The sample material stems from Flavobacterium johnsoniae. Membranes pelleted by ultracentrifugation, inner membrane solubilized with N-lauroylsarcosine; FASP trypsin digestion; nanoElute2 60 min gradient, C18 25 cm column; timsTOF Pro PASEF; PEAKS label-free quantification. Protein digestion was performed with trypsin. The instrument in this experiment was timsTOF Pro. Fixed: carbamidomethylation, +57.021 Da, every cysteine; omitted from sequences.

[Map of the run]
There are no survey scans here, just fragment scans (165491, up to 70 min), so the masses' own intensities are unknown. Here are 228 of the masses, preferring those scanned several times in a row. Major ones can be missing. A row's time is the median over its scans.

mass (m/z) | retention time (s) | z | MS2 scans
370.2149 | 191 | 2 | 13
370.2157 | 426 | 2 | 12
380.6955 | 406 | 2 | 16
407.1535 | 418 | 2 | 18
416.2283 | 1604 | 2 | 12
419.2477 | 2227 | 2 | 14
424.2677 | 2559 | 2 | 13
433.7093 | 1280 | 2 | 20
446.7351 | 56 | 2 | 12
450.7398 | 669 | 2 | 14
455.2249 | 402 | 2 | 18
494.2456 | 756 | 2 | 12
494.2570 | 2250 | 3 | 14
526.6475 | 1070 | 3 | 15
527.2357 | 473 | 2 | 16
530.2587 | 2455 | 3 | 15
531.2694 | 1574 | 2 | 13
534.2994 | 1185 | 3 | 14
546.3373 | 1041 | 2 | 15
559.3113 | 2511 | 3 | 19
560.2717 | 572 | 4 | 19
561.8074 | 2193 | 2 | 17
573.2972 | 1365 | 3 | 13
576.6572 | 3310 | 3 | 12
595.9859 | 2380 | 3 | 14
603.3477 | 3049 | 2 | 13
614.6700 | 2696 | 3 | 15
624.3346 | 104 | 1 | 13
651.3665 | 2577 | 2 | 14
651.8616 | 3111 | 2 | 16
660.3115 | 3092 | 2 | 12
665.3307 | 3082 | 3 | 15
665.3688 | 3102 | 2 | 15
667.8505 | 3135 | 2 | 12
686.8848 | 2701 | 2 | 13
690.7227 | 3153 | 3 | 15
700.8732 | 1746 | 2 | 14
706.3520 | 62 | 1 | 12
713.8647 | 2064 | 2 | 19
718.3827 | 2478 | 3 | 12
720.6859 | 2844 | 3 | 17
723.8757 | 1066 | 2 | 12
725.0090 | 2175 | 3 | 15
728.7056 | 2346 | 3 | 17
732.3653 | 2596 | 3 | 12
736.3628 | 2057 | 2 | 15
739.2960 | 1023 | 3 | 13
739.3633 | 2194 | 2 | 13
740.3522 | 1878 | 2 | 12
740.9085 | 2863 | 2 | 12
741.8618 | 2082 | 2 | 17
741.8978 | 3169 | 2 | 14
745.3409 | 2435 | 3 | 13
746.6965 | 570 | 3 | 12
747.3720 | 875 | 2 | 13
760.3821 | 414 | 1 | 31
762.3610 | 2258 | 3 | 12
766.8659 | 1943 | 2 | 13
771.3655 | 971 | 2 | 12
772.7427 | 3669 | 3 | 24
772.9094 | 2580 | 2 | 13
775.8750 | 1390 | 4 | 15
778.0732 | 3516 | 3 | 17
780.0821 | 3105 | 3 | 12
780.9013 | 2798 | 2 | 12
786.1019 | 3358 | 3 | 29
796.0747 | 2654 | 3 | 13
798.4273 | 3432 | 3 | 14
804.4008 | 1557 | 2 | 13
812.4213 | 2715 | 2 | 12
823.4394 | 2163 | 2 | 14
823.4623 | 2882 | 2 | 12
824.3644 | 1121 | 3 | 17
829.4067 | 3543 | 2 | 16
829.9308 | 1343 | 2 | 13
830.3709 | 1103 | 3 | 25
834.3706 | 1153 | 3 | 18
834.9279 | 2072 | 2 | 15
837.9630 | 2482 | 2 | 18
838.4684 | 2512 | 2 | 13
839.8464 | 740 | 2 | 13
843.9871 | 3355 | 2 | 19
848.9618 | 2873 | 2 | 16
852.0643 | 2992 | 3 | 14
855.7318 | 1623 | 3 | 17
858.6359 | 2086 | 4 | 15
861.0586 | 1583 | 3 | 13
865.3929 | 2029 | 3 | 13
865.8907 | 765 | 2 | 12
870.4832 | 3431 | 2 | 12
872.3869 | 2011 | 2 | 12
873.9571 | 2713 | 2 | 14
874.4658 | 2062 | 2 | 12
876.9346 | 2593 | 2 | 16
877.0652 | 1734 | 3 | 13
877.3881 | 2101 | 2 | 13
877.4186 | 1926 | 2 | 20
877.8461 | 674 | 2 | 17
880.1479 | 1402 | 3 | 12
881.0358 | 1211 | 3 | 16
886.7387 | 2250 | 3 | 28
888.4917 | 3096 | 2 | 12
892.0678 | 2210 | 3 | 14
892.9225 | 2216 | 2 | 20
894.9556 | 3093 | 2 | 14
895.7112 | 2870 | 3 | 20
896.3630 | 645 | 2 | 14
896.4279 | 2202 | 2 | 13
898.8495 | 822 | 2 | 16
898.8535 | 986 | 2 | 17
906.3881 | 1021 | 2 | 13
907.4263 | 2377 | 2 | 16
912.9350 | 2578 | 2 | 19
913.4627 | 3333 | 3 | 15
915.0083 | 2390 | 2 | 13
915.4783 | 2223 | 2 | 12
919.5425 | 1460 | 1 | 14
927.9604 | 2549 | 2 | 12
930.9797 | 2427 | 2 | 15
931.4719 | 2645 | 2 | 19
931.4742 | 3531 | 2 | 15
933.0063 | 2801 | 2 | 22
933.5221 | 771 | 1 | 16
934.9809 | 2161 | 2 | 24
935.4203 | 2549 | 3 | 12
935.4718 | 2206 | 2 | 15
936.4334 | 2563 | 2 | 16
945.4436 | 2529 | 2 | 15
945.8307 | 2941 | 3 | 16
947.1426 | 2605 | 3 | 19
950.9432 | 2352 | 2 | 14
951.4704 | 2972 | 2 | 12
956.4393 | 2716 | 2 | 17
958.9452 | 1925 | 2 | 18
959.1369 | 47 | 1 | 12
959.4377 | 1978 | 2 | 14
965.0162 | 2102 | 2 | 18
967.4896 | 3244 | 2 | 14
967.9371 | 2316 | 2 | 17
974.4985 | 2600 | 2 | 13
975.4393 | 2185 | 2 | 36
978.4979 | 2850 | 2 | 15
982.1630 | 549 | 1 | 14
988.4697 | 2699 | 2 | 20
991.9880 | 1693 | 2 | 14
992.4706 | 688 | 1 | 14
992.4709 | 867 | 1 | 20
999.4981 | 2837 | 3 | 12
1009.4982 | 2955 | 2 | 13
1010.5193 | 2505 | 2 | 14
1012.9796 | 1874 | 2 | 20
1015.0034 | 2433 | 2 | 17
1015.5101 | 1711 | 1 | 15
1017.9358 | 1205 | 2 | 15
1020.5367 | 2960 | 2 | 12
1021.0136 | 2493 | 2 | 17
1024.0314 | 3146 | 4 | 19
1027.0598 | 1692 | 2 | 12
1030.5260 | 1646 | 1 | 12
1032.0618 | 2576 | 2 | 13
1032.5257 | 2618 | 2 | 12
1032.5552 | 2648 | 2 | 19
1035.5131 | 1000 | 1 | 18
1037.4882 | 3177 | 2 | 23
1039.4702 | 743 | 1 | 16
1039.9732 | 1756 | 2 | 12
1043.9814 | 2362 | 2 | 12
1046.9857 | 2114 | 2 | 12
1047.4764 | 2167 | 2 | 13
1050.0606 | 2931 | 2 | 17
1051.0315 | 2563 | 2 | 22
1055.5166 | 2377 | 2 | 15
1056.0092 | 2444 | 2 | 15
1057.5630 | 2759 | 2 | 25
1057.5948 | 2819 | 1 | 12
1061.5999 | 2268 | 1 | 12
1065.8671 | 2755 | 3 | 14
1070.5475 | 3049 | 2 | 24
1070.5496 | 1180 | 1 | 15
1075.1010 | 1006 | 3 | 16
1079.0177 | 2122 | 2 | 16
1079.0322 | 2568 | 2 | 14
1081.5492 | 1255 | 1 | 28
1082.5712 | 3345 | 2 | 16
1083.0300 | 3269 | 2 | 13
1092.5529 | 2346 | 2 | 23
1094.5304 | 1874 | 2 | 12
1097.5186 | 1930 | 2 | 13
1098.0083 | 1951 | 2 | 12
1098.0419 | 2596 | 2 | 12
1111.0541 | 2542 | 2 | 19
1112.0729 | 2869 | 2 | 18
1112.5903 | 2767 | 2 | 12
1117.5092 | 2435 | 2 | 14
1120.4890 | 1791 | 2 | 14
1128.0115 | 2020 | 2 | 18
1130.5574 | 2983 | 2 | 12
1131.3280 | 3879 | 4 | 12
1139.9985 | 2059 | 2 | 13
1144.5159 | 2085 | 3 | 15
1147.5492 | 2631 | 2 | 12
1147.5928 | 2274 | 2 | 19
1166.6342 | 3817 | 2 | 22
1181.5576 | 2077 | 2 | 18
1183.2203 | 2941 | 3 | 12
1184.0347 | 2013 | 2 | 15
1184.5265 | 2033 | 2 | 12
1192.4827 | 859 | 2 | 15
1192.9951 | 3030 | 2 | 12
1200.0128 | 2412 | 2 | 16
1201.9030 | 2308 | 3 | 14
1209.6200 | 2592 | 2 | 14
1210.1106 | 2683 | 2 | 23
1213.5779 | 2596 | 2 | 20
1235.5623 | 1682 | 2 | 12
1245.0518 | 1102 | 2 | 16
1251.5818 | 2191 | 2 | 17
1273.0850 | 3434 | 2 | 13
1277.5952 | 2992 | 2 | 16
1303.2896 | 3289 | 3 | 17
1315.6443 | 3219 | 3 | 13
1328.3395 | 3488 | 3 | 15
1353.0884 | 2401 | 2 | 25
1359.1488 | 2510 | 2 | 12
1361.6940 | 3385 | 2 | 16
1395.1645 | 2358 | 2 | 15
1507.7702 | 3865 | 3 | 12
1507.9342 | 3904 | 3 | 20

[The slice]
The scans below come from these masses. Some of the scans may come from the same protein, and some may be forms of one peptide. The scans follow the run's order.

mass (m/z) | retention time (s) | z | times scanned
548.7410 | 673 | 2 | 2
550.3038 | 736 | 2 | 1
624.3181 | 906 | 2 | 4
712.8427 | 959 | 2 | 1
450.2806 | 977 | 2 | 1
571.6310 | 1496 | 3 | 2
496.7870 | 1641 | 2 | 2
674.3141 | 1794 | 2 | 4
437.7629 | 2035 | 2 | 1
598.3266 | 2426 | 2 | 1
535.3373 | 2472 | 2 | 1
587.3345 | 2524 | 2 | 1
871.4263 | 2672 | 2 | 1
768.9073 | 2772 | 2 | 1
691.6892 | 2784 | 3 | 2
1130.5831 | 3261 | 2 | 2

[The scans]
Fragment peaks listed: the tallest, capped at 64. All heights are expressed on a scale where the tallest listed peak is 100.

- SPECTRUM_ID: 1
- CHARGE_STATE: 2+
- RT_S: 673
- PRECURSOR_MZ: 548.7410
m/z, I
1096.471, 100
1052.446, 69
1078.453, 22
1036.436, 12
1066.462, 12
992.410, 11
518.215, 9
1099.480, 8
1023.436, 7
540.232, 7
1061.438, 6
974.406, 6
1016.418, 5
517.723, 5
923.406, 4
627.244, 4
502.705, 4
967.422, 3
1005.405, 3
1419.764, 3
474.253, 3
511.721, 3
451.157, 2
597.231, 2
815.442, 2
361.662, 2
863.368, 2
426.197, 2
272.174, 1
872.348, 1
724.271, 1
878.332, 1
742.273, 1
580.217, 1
Marked peaks: nothing assigned
Candidate peptides: unknown

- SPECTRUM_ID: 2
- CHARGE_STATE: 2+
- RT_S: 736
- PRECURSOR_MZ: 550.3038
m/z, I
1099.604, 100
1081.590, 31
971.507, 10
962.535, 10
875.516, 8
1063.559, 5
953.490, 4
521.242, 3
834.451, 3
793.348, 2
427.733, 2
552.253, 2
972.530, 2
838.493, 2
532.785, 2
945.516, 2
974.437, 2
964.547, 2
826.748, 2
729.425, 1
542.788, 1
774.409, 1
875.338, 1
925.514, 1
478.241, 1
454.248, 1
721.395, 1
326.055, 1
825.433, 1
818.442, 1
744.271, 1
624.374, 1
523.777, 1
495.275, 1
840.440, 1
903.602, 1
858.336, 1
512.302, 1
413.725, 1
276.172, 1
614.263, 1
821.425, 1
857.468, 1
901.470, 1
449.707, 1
Marked peaks: 624.374 y5-NH3+, 825.433 b7+, 875.516 y7+, 945.516 y8-NH3+, 953.490 b8+, 962.535 y8+, 1099.604 p+
Candidate peptides:
  HSSFRPLQK	fairly high, 90%
Source protein: ATP-dependent DNA helicase RecQ (Fjoh_0137, A5FNN6)

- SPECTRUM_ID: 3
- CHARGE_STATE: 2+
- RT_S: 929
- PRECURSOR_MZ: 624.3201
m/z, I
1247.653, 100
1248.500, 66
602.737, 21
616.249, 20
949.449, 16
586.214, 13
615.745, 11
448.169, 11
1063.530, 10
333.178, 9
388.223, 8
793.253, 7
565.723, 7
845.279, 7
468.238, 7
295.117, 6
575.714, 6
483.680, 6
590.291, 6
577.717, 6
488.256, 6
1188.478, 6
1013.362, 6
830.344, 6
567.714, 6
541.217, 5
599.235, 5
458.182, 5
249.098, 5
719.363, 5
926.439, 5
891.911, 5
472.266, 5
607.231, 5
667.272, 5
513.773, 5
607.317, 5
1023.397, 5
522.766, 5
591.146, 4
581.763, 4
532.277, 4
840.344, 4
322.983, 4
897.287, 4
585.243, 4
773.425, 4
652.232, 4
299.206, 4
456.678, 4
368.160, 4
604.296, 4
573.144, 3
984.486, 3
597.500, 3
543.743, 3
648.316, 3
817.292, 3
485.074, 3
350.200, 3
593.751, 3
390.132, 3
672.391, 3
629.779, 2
Marked peaks: nothing assigned
Candidate peptides: unknown

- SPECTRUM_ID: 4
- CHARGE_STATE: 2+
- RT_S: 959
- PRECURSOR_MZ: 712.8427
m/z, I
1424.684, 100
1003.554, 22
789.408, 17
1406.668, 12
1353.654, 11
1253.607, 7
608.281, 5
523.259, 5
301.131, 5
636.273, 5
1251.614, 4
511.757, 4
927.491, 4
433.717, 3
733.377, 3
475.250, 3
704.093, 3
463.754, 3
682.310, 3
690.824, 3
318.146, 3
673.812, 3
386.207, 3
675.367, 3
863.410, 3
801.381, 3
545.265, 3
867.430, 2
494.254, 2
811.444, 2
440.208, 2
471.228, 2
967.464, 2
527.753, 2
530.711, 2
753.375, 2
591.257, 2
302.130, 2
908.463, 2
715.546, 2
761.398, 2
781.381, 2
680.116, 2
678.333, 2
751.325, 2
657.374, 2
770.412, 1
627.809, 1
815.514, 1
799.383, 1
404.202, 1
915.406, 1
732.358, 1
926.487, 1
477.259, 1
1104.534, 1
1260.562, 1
Marked peaks: 318.146 b3-H2O+, 386.207 y3-H2O+, 475.250 y4+, 545.265 y10++, 608.281 a5+, 636.273 b5+, 675.367 y6+, 789.408 y8+, 863.410 b8+, 908.463 y9-H2O+, 926.487 y9+, 1260.562 b12-H2O+, 1353.654 y12+, 1424.684 p+
Candidate peptides:
  ATYYHGGLSAQEK	high, 99%
Source protein: ATP-dependent DNA helicase RecQ (Fjoh_0137, A5FNN6)

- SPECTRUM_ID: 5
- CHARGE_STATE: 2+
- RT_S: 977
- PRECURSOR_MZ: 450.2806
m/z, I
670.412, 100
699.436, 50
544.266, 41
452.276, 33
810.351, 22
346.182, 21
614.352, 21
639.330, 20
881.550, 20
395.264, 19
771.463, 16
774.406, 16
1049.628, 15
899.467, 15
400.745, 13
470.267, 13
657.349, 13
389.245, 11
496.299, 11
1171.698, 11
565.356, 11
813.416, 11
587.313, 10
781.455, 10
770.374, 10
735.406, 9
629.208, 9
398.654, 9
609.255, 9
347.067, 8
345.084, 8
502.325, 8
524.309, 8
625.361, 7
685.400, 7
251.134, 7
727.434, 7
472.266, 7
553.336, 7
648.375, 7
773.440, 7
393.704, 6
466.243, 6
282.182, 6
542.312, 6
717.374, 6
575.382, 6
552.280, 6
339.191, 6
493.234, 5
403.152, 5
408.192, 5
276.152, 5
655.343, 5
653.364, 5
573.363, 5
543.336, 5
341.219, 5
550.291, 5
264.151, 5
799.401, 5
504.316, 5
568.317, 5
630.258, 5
Marked peaks: 276.152 y2+, 389.245 y3+, 502.325 y4+, 573.363 y5+, 670.412 y6+, 771.463 y7+
Candidate peptides:
  KTPAILEK	high, 99%
Source protein: Phospholipase/Carboxylesterase (Fjoh_2447, A5FH45)

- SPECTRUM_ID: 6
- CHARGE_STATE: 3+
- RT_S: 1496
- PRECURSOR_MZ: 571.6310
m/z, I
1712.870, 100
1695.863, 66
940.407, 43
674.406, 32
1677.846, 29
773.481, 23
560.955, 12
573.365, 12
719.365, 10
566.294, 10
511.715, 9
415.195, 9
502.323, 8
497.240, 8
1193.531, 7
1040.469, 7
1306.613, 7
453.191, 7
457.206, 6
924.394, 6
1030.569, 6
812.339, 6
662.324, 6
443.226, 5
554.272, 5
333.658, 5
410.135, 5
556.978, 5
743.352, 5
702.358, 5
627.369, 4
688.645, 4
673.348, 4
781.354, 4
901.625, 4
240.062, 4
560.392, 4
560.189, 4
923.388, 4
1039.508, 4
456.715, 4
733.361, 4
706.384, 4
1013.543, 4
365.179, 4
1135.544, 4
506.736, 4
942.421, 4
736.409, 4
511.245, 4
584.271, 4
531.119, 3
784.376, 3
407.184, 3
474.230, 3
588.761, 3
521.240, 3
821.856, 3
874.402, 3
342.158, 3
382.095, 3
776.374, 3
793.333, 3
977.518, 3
Marked peaks: 342.158 b6++, 502.323 y4+, 511.245 b9-H2O++, 554.272 b5+, 573.365 y5+, 674.406 y6+, 719.365 b13++, 773.481 y7+, 784.376 y14-NH3++, 812.339 b7+, 923.388 b8-NH3+, 940.407 b8+, 1013.543 y9-NH3+, 1030.569 y9+, 1193.531 b11-H2O+, 1306.613 b12-H2O+, 1712.870 p+
Candidate peptides:
  KSNHSEEQVTALLEK	high, 99%
Source protein: ATP-dependent DNA helicase RecQ (Fjoh_0137, A5FNN6)

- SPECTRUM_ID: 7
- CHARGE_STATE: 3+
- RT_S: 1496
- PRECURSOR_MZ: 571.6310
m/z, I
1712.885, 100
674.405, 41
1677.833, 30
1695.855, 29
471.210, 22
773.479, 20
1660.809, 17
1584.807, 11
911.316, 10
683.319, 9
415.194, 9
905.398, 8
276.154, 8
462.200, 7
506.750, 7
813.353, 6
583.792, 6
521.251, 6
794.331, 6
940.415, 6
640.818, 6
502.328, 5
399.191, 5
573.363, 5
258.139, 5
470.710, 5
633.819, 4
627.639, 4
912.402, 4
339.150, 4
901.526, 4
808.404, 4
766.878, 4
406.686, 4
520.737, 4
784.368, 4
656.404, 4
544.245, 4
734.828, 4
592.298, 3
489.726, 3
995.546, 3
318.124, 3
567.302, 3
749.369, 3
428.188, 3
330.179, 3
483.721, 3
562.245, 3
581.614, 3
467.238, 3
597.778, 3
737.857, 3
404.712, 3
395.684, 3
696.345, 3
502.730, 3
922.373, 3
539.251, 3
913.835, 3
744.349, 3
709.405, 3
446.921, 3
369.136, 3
Same precursor as scan 6 and at about the same time. Recurring here: that scan's b8+, y4+, y5+, y6+ and y7+.
Marked peaks: 276.154 y2+, 330.179 b3+, 406.686 b7++, 462.200 b8-NH3++, 467.238 b4+, 470.710 b8++, 502.328 y4+, 562.245 b10-NH3++, 573.363 y5+, 597.778 b11-NH3++, 656.404 y6-H2O+, 674.405 y6+, 683.319 b6+, 749.369 y13++, 773.479 y7+, 784.368 y14-NH3++, 794.331 b7-H2O+, 901.526 y8+, 940.415 b8+, 1584.807 y14+, 1712.885 p+
Candidate peptides:
  KSNHSEEQVTALLEK	high, 99%
Source protein: ATP-dependent DNA helicase RecQ (Fjoh_0137, A5FNN6)

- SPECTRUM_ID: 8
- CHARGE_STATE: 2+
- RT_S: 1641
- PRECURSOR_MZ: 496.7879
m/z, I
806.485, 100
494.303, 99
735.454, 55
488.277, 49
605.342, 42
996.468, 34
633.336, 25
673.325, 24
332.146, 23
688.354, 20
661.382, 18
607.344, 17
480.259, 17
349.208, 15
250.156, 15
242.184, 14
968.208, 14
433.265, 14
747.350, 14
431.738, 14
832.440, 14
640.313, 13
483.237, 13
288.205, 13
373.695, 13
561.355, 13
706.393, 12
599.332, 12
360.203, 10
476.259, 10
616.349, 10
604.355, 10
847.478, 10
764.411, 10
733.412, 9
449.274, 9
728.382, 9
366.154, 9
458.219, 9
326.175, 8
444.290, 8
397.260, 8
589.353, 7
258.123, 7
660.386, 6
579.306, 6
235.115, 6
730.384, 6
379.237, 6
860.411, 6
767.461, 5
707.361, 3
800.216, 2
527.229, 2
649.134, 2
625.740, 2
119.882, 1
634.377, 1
Marked peaks: 242.184 y2-H2O+, 258.123 b2+, 397.260 y3+, 476.259 internal-LQPH, 488.277 p-NH3++, 494.303 y4+, 605.342 y5-NH3+, 735.454 y6+, 806.485 y7+
Candidate peptides:
  WALQPHIK	fairly high, 95%
Source protein: LysR family transcriptional regulator, regulator for metE and metH (SAMN05444388_10868, A0A1M5RAV1)

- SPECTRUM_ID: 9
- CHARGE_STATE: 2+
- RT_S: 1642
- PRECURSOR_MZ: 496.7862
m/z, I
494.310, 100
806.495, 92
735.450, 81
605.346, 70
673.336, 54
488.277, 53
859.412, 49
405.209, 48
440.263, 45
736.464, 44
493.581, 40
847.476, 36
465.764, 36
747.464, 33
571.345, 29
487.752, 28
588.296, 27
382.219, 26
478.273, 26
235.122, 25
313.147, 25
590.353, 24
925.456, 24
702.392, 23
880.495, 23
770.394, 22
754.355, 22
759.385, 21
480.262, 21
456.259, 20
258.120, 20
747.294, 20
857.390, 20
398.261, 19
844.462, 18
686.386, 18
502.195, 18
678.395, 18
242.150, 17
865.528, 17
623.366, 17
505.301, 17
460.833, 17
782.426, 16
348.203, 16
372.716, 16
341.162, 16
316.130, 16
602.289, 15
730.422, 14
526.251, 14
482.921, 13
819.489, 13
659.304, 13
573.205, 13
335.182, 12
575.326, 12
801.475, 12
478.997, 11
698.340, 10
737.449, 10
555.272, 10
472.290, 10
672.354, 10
The same precursor as scan 8 and at about the same time. Recurring here: scan 8's b2+, y4+, y6+ and y7+.
Marked peaks: 258.120 b2+, 348.203 internal-PHI, 488.277 p-NH3++, 494.310 y4+, 605.346 y5-NH3+, 735.450 y6+, 806.495 y7+
Candidate peptides:
  WALQPHIK	fairly high, 90%
Source protein: LysR family transcriptional regulator, regulator for metE and metH (SAMN05444388_10868, A0A1M5RAV1)

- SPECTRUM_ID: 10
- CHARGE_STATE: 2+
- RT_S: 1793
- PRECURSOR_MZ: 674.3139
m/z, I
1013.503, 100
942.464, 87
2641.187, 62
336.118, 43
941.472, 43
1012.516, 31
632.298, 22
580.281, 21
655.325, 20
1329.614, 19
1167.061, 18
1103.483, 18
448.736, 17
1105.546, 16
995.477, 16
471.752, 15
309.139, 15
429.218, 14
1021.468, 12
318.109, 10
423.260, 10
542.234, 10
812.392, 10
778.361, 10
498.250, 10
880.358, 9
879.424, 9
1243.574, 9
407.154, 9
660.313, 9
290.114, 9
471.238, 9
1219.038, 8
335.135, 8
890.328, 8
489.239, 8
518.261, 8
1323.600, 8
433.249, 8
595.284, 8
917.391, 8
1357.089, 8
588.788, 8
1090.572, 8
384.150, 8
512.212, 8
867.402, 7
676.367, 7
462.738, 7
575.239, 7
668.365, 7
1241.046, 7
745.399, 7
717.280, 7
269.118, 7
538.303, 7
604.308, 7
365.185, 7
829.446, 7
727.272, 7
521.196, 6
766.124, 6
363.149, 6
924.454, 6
Marked peaks: nothing assigned
Candidate peptides: no reliable match

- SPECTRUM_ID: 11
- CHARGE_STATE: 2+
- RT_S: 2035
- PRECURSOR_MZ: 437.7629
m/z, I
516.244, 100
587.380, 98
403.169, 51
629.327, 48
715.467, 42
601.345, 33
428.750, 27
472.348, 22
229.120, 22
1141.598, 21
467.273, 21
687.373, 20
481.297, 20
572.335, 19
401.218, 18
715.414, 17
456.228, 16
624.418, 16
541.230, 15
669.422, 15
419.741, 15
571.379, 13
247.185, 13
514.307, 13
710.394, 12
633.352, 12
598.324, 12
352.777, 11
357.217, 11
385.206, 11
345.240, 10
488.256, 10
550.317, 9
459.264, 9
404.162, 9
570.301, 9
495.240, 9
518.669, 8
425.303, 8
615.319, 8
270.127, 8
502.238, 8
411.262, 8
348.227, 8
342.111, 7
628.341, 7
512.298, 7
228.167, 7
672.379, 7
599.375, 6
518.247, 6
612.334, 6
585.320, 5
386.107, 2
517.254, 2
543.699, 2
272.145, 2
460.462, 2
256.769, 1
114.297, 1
Marked peaks: nothing assigned
Candidate peptides: unidentified

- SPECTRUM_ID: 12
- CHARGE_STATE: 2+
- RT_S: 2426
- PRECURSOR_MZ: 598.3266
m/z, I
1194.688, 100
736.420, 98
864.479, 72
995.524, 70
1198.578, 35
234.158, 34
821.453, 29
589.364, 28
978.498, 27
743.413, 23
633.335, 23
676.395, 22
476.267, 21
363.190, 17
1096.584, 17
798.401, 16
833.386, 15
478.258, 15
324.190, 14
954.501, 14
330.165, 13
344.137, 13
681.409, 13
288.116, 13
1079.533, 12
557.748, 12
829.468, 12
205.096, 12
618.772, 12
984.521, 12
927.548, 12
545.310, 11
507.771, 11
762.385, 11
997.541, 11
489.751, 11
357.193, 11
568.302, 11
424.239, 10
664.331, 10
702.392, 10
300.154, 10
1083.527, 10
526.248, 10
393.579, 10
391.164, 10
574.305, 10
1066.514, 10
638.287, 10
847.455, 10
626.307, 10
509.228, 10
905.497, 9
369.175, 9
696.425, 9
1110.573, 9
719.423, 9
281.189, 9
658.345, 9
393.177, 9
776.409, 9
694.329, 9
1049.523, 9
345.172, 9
Marked peaks: 330.165 internal-IES, 345.172 y3-H2O+, 363.190 y3+, 424.239 y7-NH3++, 476.267 y4+, 489.751 y8-NH3++, 589.364 y5+, 736.420 y6+, 847.455 y7-NH3+, 864.479 y7+, 978.498 y8-NH3+, 995.524 y8+, 1049.523 b9+, 1079.533 y9-NH3+, 1096.584 y9+
Candidate peptides:
  VTMQFLIESK	high, 99%
Source protein: ATP-dependent DNA helicase RecQ (Fjoh_0137, A5FNN6)

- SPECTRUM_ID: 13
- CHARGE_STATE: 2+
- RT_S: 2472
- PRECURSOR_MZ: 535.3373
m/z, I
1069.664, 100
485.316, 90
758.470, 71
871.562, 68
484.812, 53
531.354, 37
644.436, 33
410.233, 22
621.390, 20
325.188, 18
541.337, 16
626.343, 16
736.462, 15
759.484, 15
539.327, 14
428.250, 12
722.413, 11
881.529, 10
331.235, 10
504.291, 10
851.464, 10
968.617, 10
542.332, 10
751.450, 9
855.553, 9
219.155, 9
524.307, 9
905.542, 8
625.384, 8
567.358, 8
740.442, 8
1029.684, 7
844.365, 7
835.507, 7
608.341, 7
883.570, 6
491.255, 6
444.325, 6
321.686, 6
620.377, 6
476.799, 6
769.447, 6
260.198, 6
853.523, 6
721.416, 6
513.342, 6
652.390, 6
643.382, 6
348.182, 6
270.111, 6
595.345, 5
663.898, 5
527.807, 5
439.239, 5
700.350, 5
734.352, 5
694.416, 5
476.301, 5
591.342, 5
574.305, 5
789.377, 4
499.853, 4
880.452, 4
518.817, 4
Marked peaks: 325.188 internal-PLN, 331.235 y3+, 428.250 internal-LNLS, 444.325 y4+, 476.301 y9-NH3++, 484.812 y9++, 513.342 y5-H2O+, 531.354 y5+, 539.327 b5+, 608.341 b6-H2O+, 626.343 b6+, 644.436 y6+, 721.416 b7-H2O+, 722.413 b7-NH3+, 758.470 y7+, 835.507 b8-NH3+, 871.562 y8+, 905.542 b9-H2O+, 968.617 y9+, 1069.664 p+
Candidate peptides:
  TPLNLSLIAK	high, 99%
Source protein: ATP-dependent DNA helicase RecQ (Fjoh_0137, A5FNN6)

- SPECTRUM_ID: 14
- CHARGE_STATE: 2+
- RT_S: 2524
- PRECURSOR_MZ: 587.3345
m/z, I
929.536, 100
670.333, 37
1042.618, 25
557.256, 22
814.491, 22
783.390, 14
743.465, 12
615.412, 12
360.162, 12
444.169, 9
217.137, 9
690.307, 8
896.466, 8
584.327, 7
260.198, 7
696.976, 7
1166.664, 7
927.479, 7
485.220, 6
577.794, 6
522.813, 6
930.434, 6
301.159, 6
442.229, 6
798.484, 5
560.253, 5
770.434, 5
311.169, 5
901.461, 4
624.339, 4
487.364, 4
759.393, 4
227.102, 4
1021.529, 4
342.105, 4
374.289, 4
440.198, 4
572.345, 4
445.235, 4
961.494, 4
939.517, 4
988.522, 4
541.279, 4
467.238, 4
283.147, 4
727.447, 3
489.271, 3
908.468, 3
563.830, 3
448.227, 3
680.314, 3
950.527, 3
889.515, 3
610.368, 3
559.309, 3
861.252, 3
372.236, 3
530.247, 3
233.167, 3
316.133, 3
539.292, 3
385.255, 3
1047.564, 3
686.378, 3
Marked peaks: 217.137 a2+, 260.198 y2+, 360.162 b3+, 372.236 y6++, 442.229 internal-AQEI, 615.412 y5+, 743.465 y6+, 814.491 y7+, 896.466 b8-H2O+, 929.536 y8+, 1042.618 y9+
Candidate peptides:
  MLDAQEILLK	high, 99%
Source protein: ATP-dependent DNA helicase RecQ (Fjoh_0137, A5FNN6)

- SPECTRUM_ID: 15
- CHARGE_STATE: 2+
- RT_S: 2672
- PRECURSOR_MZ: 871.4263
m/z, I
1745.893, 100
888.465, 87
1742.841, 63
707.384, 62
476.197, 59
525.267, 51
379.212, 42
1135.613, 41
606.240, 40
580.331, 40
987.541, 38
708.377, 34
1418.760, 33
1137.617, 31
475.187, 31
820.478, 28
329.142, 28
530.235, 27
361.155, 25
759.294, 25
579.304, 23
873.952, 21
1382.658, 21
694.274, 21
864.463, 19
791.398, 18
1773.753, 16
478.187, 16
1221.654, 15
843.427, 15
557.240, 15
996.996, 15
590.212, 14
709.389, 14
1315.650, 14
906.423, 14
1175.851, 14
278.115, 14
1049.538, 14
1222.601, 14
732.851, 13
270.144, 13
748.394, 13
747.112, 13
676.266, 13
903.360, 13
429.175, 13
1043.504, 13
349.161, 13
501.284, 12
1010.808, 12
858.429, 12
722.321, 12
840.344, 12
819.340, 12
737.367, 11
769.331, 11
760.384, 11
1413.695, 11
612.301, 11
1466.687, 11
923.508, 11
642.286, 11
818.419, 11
Marked peaks: 361.155 b3+, 379.212 y3+, 606.240 b5+, 707.384 y6+, 820.478 y7+
Candidate peptides:
  SCLNMSTQLQSLGFR	fairly high, 90%
Source protein: ATP-dependent DNA helicase RecQ (Fjoh_0137, A5FNN6)

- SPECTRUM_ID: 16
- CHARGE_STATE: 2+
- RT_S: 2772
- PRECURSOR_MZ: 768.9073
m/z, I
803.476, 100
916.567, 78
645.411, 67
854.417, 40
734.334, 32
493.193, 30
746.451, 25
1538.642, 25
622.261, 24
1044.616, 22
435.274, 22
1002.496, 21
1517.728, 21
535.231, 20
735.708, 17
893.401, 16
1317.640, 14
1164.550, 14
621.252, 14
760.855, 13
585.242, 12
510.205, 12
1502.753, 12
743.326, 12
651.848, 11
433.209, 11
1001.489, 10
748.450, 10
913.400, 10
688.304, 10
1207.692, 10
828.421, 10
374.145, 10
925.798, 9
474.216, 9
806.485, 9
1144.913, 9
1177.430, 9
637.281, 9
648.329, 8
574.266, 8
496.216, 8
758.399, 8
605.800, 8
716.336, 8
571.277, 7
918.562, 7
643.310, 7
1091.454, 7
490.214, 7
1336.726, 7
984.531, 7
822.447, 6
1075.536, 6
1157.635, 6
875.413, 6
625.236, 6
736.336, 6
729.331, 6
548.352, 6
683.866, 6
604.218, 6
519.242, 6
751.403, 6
Marked peaks: 435.274 y3+, 493.193 b4+, 548.352 y4+, 604.218 b5-NH3+, 621.252 b5+, 645.411 y5+, 716.336 b6-H2O+, 734.334 b6+, 746.451 y6+, 803.476 y7+, 916.567 y8+, 1044.616 y9+, 1207.692 y10+, 1336.726 y11+
Candidate peptides:
  EAEYQLGTPIFLR	high, 99%
Source protein: LysR family transcriptional regulator, regulator for metE and metH (SAMN05444388_10868, A0A1M5RAV1)
Likely interfering peptide: WGQYFPNFGTYR (2+, m/z 768.35): 535.231 b4+, 854.417 y7+, 1001.489 y8+, 1164.550 y9+

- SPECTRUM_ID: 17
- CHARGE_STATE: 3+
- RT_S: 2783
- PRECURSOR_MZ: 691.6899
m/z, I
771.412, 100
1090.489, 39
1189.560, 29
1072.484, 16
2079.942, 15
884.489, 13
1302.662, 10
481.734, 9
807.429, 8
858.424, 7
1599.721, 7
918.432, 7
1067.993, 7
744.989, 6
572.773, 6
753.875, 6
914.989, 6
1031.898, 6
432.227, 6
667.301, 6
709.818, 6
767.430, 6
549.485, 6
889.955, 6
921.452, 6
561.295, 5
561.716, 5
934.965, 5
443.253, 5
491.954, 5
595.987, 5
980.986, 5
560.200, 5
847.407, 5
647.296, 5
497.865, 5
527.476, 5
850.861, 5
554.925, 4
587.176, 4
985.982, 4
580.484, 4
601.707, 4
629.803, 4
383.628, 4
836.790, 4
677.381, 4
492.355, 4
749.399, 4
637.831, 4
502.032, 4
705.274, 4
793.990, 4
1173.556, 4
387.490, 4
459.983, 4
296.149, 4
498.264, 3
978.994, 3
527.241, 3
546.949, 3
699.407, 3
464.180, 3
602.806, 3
Marked peaks: 432.227 y3+, 647.296 b6+, 771.412 y6+, 847.407 b8+, 884.489 y7+, 889.955 y16++, 1072.484 b10-H2O+, 1090.489 b10+, 1189.560 b11+, 1302.662 b12+
Candidate peptides:
  FFASHGTVDQVIPIEWAR	fairly high, 90%
Source protein: Phospholipase/Carboxylesterase (Fjoh_2447, A5FH45)

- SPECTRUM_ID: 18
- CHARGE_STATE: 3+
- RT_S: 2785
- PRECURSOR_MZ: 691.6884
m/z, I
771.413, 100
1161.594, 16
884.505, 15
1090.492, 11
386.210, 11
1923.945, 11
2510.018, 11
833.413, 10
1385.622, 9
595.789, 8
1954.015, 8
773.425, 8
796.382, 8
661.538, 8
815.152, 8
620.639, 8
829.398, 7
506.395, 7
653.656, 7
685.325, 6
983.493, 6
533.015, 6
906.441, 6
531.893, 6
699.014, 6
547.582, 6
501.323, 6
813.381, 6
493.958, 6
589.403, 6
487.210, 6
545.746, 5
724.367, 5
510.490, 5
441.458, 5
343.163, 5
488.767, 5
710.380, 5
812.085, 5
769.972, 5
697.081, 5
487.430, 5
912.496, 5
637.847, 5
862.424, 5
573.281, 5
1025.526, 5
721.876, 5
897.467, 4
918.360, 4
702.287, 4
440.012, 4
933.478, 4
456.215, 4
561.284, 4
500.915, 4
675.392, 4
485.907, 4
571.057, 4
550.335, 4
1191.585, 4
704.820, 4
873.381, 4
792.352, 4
The same precursor as scan 17 and at about the same time. Recurring here: scan 17's b10+, y6+ and y7+.
Marked peaks: 343.163 internal-VDQ, 386.210 y6++, 545.746 b10++, 561.284 y4+, 771.413 y6+, 829.398 b8-H2O+, 884.505 y7+, 1090.492 b10+
Candidate peptides:
  FFASHGTVDQVIPIEWAR	low, 60%
Source protein: Phospholipase/Carboxylesterase (Fjoh_2447, A5FH45), if the peptide is right

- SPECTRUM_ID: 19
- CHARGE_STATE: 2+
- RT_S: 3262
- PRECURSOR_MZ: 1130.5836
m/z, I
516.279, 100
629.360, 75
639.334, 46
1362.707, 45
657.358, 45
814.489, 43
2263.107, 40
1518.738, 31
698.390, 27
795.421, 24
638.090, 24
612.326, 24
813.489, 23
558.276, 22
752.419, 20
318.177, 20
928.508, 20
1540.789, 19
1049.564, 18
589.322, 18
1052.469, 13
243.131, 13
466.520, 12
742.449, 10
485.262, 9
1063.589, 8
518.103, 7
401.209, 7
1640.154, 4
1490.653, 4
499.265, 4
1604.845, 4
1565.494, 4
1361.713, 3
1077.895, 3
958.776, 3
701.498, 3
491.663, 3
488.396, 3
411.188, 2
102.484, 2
Marked peaks: 243.131 b2+, 318.177 y4+, 401.209 y5-H2O+, 516.279 y6+, 558.276 b5+, 612.326 y7-NH3+, 629.360 y7+, 639.334 b6-H2O+, 657.358 b6+, 742.449 y8+, 752.419 b7-H2O+, 813.489 y9+, 1361.713 y14+, 1518.738 b14+
Candidate peptides:
  EIIDSVLEGQDTFALLPTGGGK	fairly high, 90%
Source protein: ATP-dependent DNA helicase RecQ (Fjoh_0137, A5FNN6)

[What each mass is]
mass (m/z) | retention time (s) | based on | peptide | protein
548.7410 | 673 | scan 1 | unknown | -
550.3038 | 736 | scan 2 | HSSFRPLQK | ATP-dependent DNA helicase RecQ (A5FNN6)
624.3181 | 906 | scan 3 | unknown | -
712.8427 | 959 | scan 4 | ATYYHGGLSAQEK | ATP-dependent DNA helicase RecQ (A5FNN6)
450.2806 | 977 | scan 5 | KTPAILEK | Phospholipase/Carboxylesterase (A5FH45)
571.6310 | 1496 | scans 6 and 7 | KSNHSEEQVTALLEK | ATP-dependent DNA helicase RecQ (A5FNN6)
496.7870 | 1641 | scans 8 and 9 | WALQPHIK | LysR family transcriptional regulator, regulator for metE and metH (A0A1M5RAV1)
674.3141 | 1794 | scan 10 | unknown | -
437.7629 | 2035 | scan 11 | unknown | -
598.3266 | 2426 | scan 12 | VTMQFLIESK | ATP-dependent DNA helicase RecQ (A5FNN6)
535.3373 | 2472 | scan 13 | TPLNLSLIAK | ATP-dependent DNA helicase RecQ (A5FNN6)
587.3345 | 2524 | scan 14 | MLDAQEILLK | ATP-dependent DNA helicase RecQ (A5FNN6)
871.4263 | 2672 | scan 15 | SCLNMSTQLQSLGFR | ATP-dependent DNA helicase RecQ (A5FNN6)
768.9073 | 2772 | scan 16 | EAEYQLGTPIFLR | LysR family transcriptional regulator, regulator for metE and metH (A0A1M5RAV1)
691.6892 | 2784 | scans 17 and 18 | FFASHGTVDQVIPIEWAR | Phospholipase/Carboxylesterase (A5FH45)
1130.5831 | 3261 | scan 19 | EIIDSVLEGQDTFALLPTGGGK | ATP-dependent DNA helicase RecQ (A5FNN6)

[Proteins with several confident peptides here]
- Scans 2, 4, 6, 7, 12, 13, 14, 15 and 19: 8 peptides of ATP-dependent DNA helicase RecQ (Fjoh_0137, A5FNN6). These scans cover residues 1-10, 14-44, 238-265, 416-425 and 456-480 of its 631 residues.
- Scans 5 and 17: 2 peptides of Phospholipase/Carboxylesterase (Fjoh_2447, A5FH45). These scans cover residues 159-184 of its 214 residues. Scan 18 may belong here too.
- Scans 8, 9 and 16: 2 peptides of LysR family transcriptional regulator, regulator for metE and metH (SAMN05444388_10868, A0A1M5RAV1). These scans cover residues 38-50 and 243-250 of its 299 residues.